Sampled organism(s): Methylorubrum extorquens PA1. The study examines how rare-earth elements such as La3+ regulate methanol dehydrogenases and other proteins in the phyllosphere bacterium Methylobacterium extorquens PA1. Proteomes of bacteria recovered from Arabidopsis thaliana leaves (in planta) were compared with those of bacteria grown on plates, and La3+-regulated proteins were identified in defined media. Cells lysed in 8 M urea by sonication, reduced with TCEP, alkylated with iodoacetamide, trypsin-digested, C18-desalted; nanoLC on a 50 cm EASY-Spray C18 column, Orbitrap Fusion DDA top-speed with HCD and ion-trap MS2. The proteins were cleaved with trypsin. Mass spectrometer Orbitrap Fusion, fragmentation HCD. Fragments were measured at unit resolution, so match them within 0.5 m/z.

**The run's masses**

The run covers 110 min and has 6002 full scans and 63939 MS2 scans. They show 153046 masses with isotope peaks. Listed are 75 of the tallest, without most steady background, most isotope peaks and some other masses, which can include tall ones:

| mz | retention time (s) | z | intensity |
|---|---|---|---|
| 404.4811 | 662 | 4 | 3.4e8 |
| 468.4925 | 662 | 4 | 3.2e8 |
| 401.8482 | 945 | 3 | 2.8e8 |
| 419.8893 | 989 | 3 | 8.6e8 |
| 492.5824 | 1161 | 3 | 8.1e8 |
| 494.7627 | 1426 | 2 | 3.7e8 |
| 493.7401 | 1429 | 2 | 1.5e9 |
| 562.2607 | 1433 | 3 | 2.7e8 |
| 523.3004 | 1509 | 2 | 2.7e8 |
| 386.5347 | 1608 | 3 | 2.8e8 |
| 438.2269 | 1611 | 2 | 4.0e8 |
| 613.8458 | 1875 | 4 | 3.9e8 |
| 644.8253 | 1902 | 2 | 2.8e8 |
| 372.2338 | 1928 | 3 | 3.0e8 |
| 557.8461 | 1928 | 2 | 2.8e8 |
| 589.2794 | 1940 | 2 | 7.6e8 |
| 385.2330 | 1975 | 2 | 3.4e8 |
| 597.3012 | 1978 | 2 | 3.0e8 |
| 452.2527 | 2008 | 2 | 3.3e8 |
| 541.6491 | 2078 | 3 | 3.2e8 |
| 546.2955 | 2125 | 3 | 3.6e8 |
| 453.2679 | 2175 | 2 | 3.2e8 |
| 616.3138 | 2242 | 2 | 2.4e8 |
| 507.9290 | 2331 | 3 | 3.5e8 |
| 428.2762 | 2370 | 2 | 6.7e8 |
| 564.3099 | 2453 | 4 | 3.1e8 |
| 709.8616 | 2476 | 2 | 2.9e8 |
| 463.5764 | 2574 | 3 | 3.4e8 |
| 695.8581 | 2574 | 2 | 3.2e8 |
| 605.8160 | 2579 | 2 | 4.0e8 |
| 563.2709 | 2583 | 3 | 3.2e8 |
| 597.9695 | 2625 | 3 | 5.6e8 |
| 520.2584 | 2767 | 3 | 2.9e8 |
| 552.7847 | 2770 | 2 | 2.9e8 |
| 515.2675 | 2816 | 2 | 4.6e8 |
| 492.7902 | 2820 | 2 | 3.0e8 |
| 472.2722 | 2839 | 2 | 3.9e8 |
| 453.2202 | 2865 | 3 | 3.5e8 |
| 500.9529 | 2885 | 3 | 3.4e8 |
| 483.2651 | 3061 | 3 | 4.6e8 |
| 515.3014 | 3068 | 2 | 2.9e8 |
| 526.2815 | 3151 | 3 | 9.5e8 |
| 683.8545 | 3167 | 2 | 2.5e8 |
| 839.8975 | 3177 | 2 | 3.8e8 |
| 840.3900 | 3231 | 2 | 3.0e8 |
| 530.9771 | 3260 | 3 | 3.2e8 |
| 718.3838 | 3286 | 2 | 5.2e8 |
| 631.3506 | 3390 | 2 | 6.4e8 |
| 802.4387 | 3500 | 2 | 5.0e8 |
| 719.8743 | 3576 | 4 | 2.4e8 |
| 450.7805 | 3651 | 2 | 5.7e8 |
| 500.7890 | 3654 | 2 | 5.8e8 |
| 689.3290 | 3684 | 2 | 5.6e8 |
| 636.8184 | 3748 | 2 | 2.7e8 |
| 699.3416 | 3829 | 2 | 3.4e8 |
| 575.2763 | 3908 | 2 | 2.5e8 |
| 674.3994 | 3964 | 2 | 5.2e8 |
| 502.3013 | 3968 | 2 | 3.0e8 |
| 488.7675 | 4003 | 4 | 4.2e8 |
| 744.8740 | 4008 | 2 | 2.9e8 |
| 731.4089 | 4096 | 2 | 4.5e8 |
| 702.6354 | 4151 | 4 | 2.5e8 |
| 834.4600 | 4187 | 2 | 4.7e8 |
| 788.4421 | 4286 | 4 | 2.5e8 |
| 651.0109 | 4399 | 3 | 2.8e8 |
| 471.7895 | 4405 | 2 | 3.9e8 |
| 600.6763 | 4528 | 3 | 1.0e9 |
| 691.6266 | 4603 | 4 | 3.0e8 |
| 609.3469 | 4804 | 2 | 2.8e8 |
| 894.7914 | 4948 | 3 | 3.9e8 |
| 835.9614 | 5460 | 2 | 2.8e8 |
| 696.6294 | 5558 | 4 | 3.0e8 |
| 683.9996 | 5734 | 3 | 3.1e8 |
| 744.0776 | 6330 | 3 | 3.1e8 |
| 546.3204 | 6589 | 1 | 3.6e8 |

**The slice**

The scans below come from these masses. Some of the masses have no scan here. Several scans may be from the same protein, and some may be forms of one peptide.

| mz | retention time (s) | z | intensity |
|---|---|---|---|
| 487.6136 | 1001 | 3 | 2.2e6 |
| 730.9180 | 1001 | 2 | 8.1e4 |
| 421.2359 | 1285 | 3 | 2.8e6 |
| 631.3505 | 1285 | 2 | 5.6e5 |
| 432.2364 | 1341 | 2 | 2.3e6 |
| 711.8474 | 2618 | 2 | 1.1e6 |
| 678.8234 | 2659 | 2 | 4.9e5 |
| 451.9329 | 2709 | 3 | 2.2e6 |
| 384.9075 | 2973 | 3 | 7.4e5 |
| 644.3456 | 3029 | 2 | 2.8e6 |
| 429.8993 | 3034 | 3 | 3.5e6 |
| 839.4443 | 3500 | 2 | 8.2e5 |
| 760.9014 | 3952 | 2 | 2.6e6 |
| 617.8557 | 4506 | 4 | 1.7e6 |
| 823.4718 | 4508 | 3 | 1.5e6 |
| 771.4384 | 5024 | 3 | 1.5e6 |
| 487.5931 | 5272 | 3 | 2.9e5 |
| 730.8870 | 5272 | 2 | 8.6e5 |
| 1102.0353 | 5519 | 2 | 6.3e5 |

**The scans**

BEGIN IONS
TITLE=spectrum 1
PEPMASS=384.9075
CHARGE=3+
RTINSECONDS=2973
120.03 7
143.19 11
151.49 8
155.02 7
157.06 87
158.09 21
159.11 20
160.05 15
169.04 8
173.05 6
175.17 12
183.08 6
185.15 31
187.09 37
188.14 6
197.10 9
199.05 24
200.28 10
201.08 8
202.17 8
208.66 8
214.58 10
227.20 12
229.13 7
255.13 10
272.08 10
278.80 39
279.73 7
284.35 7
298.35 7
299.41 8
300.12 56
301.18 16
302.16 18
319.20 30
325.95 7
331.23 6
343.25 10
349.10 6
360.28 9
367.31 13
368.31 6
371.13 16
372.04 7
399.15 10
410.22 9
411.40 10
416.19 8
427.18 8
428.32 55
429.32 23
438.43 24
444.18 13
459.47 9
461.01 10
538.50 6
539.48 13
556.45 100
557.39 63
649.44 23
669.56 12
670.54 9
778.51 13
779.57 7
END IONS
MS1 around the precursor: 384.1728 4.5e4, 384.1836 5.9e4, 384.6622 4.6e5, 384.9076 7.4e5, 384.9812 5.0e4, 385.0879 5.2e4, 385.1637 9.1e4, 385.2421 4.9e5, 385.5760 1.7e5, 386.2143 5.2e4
Assignments: none
Peptide call: unidentified

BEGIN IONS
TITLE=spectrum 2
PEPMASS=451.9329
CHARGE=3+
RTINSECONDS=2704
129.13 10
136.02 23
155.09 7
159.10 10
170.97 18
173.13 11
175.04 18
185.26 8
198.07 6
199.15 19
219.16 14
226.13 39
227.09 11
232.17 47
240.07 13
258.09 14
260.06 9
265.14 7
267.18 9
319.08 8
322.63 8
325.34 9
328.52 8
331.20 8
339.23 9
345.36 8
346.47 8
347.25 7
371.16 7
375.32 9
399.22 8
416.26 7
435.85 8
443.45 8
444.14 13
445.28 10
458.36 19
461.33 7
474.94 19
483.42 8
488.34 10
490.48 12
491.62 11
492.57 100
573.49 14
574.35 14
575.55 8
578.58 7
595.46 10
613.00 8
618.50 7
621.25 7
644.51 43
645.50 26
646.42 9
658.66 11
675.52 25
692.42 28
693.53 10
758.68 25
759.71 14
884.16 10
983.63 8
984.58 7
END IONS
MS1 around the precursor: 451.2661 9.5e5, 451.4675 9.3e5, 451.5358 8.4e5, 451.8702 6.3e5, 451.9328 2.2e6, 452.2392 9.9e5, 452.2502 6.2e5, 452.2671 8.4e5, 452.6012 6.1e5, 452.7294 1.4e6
Assignments: 175.04 = y1; 574.35 = y5; 444.14 = y8++; 983.63 = y9; 492.57 = y9++; 170.97 = b2; 258.09 = b3; 371.16 = b4; 240.07 = b3-H2O
Peptide call: LGSIPQIAEAAKR, probability 99%

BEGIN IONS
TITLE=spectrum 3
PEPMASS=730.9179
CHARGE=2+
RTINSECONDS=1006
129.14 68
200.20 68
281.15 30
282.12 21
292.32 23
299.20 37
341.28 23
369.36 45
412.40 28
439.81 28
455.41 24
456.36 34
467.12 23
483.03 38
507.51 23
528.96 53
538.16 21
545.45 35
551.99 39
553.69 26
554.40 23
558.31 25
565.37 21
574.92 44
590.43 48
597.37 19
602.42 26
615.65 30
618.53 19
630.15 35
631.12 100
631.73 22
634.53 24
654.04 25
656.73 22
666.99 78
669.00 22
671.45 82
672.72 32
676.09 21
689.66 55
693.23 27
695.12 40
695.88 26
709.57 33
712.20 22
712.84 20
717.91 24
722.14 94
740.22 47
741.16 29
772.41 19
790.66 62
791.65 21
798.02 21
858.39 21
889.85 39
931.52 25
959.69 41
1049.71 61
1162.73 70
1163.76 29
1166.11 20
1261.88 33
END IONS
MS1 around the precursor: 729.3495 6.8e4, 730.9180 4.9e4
Assignments: 545.45 = y6; 602.42 = y7; 689.66 = y8; 790.66 = y9; 889.85 = y10; 1049.71 = y11; 1162.73 = y12; 1261.88 = y13; 631.73 = y13++; 200.20 = b2; 299.20 = b3; 412.40 = b4; 671.45 = b6; 772.41 = b7; 129.14 = y1-H2O; 281.15 = b3-H2O; 554.40 = b5-H2O; 722.14 = precursor-H2O++; 791.65 = y9 isotope; 1163.76 = y12 isotope
Peptide call: AKVLC(cam)VTSGKGGVGK, probability 99%

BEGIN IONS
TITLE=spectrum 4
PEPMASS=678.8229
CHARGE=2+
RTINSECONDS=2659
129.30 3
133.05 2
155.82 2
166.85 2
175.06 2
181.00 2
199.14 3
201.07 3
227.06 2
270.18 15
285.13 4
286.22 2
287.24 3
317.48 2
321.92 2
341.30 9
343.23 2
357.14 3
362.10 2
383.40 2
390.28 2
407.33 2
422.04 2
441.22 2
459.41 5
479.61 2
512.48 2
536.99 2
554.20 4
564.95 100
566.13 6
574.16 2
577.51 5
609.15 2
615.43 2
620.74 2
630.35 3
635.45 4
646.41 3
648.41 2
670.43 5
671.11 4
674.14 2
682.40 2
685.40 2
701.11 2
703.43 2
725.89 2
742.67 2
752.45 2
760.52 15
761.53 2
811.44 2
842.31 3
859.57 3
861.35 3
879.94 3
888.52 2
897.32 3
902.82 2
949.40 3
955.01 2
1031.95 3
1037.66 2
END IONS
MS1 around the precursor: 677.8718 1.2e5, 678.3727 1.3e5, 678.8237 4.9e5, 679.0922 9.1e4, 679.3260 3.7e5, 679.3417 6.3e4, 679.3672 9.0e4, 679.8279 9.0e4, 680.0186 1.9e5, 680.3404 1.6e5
Assignments: 459.41 = y5; 703.43 = y7; 760.52 = y8; 859.57 = y9; 564.95 = y12++; 383.40 = b4; 685.40 = y7-H2O; 761.53 = y8 isotope
Peptide call: LDPGDVGEDAAAAR, probability 99%

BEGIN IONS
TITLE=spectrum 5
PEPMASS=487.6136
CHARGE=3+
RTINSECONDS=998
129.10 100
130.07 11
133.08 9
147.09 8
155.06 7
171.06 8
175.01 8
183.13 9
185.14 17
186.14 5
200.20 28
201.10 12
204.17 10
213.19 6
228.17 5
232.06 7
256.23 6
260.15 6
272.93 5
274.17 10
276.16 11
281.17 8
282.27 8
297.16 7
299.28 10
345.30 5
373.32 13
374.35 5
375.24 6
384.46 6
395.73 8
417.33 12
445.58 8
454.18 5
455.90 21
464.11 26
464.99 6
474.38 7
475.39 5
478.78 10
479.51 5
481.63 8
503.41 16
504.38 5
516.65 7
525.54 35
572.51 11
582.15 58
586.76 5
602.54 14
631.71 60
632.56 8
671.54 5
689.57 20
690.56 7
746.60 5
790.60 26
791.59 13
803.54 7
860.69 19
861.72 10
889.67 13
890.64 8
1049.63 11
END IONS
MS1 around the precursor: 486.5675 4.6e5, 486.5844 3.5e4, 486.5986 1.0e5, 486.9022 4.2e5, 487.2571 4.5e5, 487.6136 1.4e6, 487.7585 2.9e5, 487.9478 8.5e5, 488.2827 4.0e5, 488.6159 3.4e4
Same neutral mass as scan 3, at another charge and at about the same time. The peaks in common include scan 3's b3, b6, y7, y8, y9, y10, y11 and y13++.
Assignments: 204.17 = y2; 417.33 = y5; 602.54 = y7; 689.57 = y8; 345.30 = y8++; 790.60 = y9; 889.67 = y10; 445.58 = y10++; 1049.63 = y11; 525.54 = y11++; 582.15 = y12++; 631.71 = y13++; 464.11 = y14+++; 200.20 = b2; 299.28 = b3; 572.51 = b5; 671.54 = b6; 129.10 = y1-H2O; 282.27 = b3-NH3; 384.46 = a4; 690.56 = y8 isotope; 791.59 = y9 isotope; 890.64 = y10 isotope
Peptide call: AKVLC(cam)VTSGKGGVGK, probability 99%

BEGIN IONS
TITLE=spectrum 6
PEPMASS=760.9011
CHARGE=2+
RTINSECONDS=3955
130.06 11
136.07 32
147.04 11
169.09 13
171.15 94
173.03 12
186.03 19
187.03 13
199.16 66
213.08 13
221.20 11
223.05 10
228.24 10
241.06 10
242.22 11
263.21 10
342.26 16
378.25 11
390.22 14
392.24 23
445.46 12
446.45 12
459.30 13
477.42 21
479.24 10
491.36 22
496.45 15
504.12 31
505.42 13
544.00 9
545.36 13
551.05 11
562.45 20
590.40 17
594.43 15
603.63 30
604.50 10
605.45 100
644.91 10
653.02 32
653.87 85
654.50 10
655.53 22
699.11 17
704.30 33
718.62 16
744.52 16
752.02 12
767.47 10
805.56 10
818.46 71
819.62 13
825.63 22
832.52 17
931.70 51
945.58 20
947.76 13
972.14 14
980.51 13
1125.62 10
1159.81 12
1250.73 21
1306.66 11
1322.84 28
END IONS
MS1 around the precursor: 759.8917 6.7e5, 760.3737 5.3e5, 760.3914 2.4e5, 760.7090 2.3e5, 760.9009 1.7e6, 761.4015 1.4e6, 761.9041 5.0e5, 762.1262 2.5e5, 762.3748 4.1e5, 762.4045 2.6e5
Assignments: 147.04 = y1; 390.22 = y4; 504.12 = y5; 605.45 = y6; 704.30 = y7; 818.46 = y8; 931.70 = y9; 1159.81 = y11; 1322.84 = y12; 199.16 = b2; 477.42 = b4; 590.40 = b5; 653.02 = y12-H2O++; 459.30 = b4-H2O; 171.15 = a2; 562.45 = a5; 752.02 = precursor-H2O++; 136.07 = imm. Y; 819.62 = y8 isotope
Peptide call: VVYDLINVTNGDAK, probability 99%

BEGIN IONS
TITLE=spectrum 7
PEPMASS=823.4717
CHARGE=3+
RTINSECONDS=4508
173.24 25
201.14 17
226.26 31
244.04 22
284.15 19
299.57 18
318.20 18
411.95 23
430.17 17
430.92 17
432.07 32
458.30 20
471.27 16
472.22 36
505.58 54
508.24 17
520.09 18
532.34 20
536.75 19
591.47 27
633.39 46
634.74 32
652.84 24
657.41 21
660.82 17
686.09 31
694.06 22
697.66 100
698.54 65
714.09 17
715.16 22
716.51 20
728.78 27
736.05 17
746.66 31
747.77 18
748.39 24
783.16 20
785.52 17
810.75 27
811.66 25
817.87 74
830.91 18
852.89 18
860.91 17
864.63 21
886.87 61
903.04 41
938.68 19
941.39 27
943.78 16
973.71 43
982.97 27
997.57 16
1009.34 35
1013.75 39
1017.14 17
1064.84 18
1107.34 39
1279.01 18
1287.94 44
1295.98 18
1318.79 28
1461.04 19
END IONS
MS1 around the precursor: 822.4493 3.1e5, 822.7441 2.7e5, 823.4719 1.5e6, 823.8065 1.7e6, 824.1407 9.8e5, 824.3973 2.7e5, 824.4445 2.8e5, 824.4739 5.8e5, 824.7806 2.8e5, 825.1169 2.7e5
Assignments: 472.22 = y4; 697.66 = y6; 810.75 = y7; 938.68 = y8; 505.58 = y9++; 1295.98 = y12; 1107.34 = y20++; 633.39 = b5; 746.66 = b6; 973.71 = b8; 1287.94 = b11; 886.87 = b16++; 591.47 = y11++ or b16+++; 817.87 = precursor-H2O+++; 747.77 = b6 isotope
Peptide call: RVVYDLINVTNGDAKLPQALIR, probability 99%

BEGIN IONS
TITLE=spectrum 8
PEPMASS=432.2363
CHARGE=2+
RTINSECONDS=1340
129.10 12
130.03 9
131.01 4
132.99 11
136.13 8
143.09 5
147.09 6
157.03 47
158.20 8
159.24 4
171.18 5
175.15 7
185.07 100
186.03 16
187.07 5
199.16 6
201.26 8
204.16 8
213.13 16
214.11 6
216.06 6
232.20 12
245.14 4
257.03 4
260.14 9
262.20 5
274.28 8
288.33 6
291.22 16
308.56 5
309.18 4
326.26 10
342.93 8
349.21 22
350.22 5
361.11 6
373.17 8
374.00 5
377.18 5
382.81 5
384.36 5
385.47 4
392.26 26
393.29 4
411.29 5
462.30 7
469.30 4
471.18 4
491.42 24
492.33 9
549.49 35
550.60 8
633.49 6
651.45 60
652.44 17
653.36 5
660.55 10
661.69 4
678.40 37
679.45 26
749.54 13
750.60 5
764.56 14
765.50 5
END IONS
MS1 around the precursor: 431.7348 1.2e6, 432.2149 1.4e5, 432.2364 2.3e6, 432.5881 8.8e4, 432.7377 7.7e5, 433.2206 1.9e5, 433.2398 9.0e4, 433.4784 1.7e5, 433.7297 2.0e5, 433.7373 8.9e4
Assignments: 147.09 = y1; 204.16 = y2; 291.22 = y3; 392.26 = y4; 491.42 = y5; 651.45 = y6; 326.26 = y6++; 764.56 = y7; 213.13 = b2; 373.17 = b3; 660.55 = b6; 129.10 = y1-H2O; 274.28 = y3-NH3; 185.07 = a2; 393.29 = y4 isotope; 492.33 = y5 isotope; 652.44 = y6 isotope; 661.69 = b6 isotope; 765.50 = y7 isotope
Peptide call: VLC(cam)VTSGK, probability 99%

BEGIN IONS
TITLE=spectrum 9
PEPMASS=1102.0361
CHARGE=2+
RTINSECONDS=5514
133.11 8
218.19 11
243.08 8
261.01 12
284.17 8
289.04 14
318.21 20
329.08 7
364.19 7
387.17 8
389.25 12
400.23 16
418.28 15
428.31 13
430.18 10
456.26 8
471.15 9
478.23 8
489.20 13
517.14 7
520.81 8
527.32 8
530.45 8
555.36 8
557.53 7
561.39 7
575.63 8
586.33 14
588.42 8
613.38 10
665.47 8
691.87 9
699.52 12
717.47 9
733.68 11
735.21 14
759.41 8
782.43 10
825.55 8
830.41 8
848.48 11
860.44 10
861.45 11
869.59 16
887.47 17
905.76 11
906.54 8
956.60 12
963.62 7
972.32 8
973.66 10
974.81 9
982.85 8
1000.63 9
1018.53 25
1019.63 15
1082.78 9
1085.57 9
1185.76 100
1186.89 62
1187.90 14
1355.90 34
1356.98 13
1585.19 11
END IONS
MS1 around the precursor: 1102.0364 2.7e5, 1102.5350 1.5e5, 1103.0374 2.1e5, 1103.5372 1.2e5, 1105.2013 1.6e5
Assignments: 218.19 = y2; 517.14 = y5; 759.41 = y7; 860.44 = y8; 973.66 = y9; 1185.76 = y11; 1355.90 = y13; 972.32 = y19++; 261.01 = b2; 318.21 = b3; 478.23 = b4; 848.48 = b8; 1018.53 = b10; 956.60 = y9-NH3; 243.08 = b2-H2O; 717.47 = b7-H2O; 830.41 = b8-H2O; 887.47 = b9-H2O; 1000.63 = b10-H2O; 735.21 = b7 or y14++; 1019.63 = b10 isotope; 1186.89 = y11 isotope; 1356.98 = y13 isotope
Peptide call: MEGC(cam)AADLGIPDLTLEEAVAK, probability 99%

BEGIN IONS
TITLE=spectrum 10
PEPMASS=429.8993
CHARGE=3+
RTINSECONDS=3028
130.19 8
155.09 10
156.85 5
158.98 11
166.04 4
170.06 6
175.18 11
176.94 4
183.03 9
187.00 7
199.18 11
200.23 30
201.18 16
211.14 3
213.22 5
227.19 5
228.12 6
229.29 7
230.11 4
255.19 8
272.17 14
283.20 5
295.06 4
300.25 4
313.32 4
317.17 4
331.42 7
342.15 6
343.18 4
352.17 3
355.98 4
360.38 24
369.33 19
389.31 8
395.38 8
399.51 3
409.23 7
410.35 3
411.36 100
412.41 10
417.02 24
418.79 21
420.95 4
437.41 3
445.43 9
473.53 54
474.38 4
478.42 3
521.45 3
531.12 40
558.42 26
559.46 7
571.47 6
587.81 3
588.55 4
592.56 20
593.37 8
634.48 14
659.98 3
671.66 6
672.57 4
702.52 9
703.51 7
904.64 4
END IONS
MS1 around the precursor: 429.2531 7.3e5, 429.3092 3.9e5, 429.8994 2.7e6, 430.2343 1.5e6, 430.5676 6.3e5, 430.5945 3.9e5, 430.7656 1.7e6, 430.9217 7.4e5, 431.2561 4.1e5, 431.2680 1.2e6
Assignments: 175.18 = y1; 331.42 = y2; 360.38 = y6++; 417.02 = y7++; 473.53 = y8++; 228.12 = b2; 211.14 = b2-NH3; 200.23 = a2; 531.12 = y4 or y9++
Peptide call: NLDLIMGAERR, probability 99%

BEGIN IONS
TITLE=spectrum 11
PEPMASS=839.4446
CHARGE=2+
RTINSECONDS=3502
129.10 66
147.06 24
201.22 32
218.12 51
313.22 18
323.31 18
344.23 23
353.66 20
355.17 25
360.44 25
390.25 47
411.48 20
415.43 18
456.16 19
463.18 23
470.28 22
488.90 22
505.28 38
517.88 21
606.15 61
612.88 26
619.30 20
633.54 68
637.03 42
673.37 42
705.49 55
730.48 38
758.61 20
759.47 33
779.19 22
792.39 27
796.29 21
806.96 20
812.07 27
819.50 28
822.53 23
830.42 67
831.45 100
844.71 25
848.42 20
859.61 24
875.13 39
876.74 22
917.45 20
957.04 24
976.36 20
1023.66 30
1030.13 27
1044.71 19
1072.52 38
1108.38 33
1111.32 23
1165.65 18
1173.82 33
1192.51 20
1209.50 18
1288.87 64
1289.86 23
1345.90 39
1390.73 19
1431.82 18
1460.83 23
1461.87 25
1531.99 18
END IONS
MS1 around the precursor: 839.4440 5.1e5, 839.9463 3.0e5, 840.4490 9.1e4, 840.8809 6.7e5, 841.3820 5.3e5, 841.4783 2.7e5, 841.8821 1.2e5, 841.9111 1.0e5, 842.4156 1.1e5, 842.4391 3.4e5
Assignments: 147.06 = y1; 218.12 = y2; 390.25 = y4; 505.28 = y5; 606.15 = y6; 705.49 = y7; 353.66 = y7++; 819.50 = y8; 355.17 = b3; 633.54 = b5; 859.61 = b7; 1072.52 = b9; 1173.82 = b10; 1288.87 = b11; 1345.90 = b12; 673.37 = b12++; 1460.83 = b13; 1531.99 = b14; 1044.71 = a9; 129.10 = a1 or y1-H2O; 830.42 = precursor-H2O++; 1289.86 = b11 isotope; 1461.87 = b13 isotope
Peptide call: RVVYDLINVTN(deam)GDAK, probability 99%

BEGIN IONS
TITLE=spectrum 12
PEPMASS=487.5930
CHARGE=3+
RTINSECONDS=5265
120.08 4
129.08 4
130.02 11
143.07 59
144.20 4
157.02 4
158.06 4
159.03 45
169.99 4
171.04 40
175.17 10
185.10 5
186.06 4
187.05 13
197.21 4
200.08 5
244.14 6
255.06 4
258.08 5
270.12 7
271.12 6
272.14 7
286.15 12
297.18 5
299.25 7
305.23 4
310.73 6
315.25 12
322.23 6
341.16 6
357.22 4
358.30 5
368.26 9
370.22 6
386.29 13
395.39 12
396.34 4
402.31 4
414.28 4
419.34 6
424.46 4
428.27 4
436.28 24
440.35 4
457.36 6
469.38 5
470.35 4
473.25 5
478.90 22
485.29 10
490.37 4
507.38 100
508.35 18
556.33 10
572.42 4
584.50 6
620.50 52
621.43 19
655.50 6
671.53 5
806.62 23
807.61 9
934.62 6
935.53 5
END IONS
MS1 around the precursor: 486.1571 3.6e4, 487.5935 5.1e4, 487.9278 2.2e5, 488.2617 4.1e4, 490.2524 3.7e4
Assignments: 175.17 = y1; 322.23 = y2; 436.28 = y3; 507.38 = y4; 620.50 = y5; 806.62 = y6; 934.62 = y8; 171.04 = b2; 270.12 = b3; 341.16 = b4; 584.50 = b7; 655.50 = b8; 305.23 = y2-NH3; 143.07 = a2; 120.08 = imm. F; 159.03 = imm. W; 508.35 = y4 isotope; 621.43 = y5 isotope; 807.61 = y6 isotope
Peptide call: AVVADAGAWLANFR, probability 99%

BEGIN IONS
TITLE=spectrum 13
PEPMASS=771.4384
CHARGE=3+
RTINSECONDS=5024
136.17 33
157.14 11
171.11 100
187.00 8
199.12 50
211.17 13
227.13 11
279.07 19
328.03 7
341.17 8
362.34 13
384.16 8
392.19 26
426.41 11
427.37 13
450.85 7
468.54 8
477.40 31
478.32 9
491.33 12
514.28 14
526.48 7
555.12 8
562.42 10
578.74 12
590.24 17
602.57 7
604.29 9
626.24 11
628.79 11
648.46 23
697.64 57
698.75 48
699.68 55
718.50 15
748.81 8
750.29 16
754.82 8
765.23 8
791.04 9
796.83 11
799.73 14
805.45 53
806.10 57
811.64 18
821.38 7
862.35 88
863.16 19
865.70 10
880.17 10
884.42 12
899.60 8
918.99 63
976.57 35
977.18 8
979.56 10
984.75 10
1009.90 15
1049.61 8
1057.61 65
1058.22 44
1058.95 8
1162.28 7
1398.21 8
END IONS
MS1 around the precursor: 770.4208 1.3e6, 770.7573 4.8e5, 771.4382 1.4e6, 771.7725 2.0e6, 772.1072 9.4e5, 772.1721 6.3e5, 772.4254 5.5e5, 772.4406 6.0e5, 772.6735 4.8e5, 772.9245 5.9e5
Assignments: 697.64 = y6; 1009.90 = y9; 648.46 = y12++; 748.81 = y14++; 805.45 = y15++; 862.35 = y16++; 918.99 = y17++; 1057.61 = y19++; 199.12 = b2; 362.34 = b3; 477.40 = b4; 157.14 = y1-H2O; 899.60 = b8-NH3; 171.11 = a2; 799.73 = b15-H2O++ or b7-H2O; 136.17 = imm. Y; 478.32 = b4 isotope
Peptide call: VVYDLINVTNGDAKLPQALIR, probability 99%

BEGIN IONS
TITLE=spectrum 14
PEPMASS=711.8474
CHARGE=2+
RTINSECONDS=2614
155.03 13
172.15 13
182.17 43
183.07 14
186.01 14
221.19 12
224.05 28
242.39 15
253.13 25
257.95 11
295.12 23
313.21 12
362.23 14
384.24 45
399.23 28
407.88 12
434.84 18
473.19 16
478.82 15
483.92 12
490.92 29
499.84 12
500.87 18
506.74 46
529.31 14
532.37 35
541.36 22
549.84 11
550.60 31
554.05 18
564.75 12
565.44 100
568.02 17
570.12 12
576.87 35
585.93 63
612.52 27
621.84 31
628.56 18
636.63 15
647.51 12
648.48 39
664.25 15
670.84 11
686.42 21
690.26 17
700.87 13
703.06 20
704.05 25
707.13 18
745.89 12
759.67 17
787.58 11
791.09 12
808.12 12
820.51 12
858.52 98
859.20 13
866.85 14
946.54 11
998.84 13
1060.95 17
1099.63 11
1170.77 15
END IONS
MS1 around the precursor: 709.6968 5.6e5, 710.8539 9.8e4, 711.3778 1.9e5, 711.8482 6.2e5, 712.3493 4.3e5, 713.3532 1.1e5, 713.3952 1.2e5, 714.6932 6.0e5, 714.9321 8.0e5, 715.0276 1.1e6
Assignments: 182.17 = y1; 253.13 = y2; 565.44 = y6; 686.42 = b6; 787.58 = b7; 858.52 = b8; 506.74 = b10++; 1099.63 = b11; 550.60 = b11++; 1170.77 = b12; 585.93 = b12++; 703.06 = precursor-H2O++
Peptide call: VSDRDITAPGSAAY, probability 85%; anything else, probability 15%

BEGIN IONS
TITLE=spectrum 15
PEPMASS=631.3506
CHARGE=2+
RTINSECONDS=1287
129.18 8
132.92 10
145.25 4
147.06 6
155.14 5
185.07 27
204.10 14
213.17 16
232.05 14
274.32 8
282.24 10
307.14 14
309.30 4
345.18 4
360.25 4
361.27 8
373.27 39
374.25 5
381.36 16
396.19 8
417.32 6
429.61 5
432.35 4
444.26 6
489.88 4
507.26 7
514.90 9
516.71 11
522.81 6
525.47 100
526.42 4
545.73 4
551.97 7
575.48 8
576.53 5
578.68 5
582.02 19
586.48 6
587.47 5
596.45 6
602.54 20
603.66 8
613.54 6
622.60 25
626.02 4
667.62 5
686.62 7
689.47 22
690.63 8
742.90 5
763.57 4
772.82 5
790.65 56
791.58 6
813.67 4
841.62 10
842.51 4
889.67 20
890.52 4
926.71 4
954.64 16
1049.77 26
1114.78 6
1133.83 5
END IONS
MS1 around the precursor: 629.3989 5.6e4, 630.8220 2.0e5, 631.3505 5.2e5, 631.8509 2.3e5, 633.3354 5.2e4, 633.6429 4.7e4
Relative to scan 5, the neutral mass is about 199.13 Da lighter. Recurring here: that scan's y5, y7, y8, y9, y10, y11, y11++ and y12++. Moved by the same mass: that scan's b5 to 373.27 (b3 here).
Assignments: 147.06 = y1; 204.10 = y2; 360.25 = y4; 417.32 = y5; 602.54 = y7; 689.47 = y8; 790.65 = y9; 889.67 = y10; 1049.77 = y11; 525.47 = y11++; 582.02 = y12++; 213.17 = b2; 373.27 = b3; 129.18 = y1-H2O; 185.07 = a2; 444.26 = a4; 622.60 = precursor-H2O++; 374.25 = b3 isotope; 603.66 = y7 isotope; 690.63 = y8 isotope; 791.58 = y9 isotope; 890.52 = y10 isotope
Peptide call: VLC(cam)VTSGKGGVGK, probability 99%

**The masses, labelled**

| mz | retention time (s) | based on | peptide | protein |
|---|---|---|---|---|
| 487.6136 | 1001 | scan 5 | AKVLC(cam)VTSGKGGVGK | minD |
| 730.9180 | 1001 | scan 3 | AKVLC(cam)VTSGKGGVGK | minD |
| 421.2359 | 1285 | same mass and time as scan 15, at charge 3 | VLC(cam)VTSGKGGVGK | minD |
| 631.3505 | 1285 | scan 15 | VLC(cam)VTSGKGGVGK | minD |
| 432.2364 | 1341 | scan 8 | VLC(cam)VTSGK | minD |
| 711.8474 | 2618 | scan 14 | VSDRDITAPGSAAY | cydB |
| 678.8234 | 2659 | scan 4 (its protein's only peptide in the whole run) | LDPGDVGEDAAAAR | Molybdopterin-binding protein (A0AAX3WHT1) (rests on one peptide) |
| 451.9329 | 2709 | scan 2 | LGSIPQIAEAAKR | DUF1611 domain-containing protein (A0AAX3W8Z9) |
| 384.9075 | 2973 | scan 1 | unassigned | - |
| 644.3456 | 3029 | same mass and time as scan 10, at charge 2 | NLDLIMGAERR | minD |
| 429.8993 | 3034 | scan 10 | NLDLIMGAERR | minD |
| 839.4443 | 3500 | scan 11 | RVVYDLINVTN(deam)GDAK | minD |
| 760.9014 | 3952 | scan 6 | VVYDLINVTNGDAK | minD |
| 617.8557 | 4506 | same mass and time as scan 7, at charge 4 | RVVYDLINVTNGDAKLPQALIR | minD |
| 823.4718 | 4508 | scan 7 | RVVYDLINVTNGDAKLPQALIR | minD |
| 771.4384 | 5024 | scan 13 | VVYDLINVTNGDAKLPQALIR | minD |
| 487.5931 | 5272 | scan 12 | AVVADAGAWLANFR | cydB |
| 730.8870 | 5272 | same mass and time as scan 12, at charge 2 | AVVADAGAWLANFR | cydB |
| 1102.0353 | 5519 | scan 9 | MEGC(cam)AADLGIPDLTLEEAVAK | DUF1611 domain-containing protein (A0AAX3W8Z9) |

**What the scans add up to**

- Scans 2 and 9: 2 peptides of DUF1611 domain-containing protein (KEC54_15075, A0AAX3W8Z9, Methylorubrum extorquens). These scans cover residues 40-60 and 102-114 of its 336 residues.
- Scans 3, 5, 6, 7, 8, 10, 11, 13 and 15: 8 peptides of Septum site-determining protein MinD (minD, A0A1S1P9K6, Methylorubrum extorquens). These scans cover residues 2-16 and 45-76 of its 271 residues.
- Scans 12 and 14: 2 peptides of Cytochrome d terminal oxidase, polypeptide subunit II (cydB, A0A2N9AVB9, Methylorubrum extorquens). These scans cover residues 252-265 and 371-384 of its 384 residues.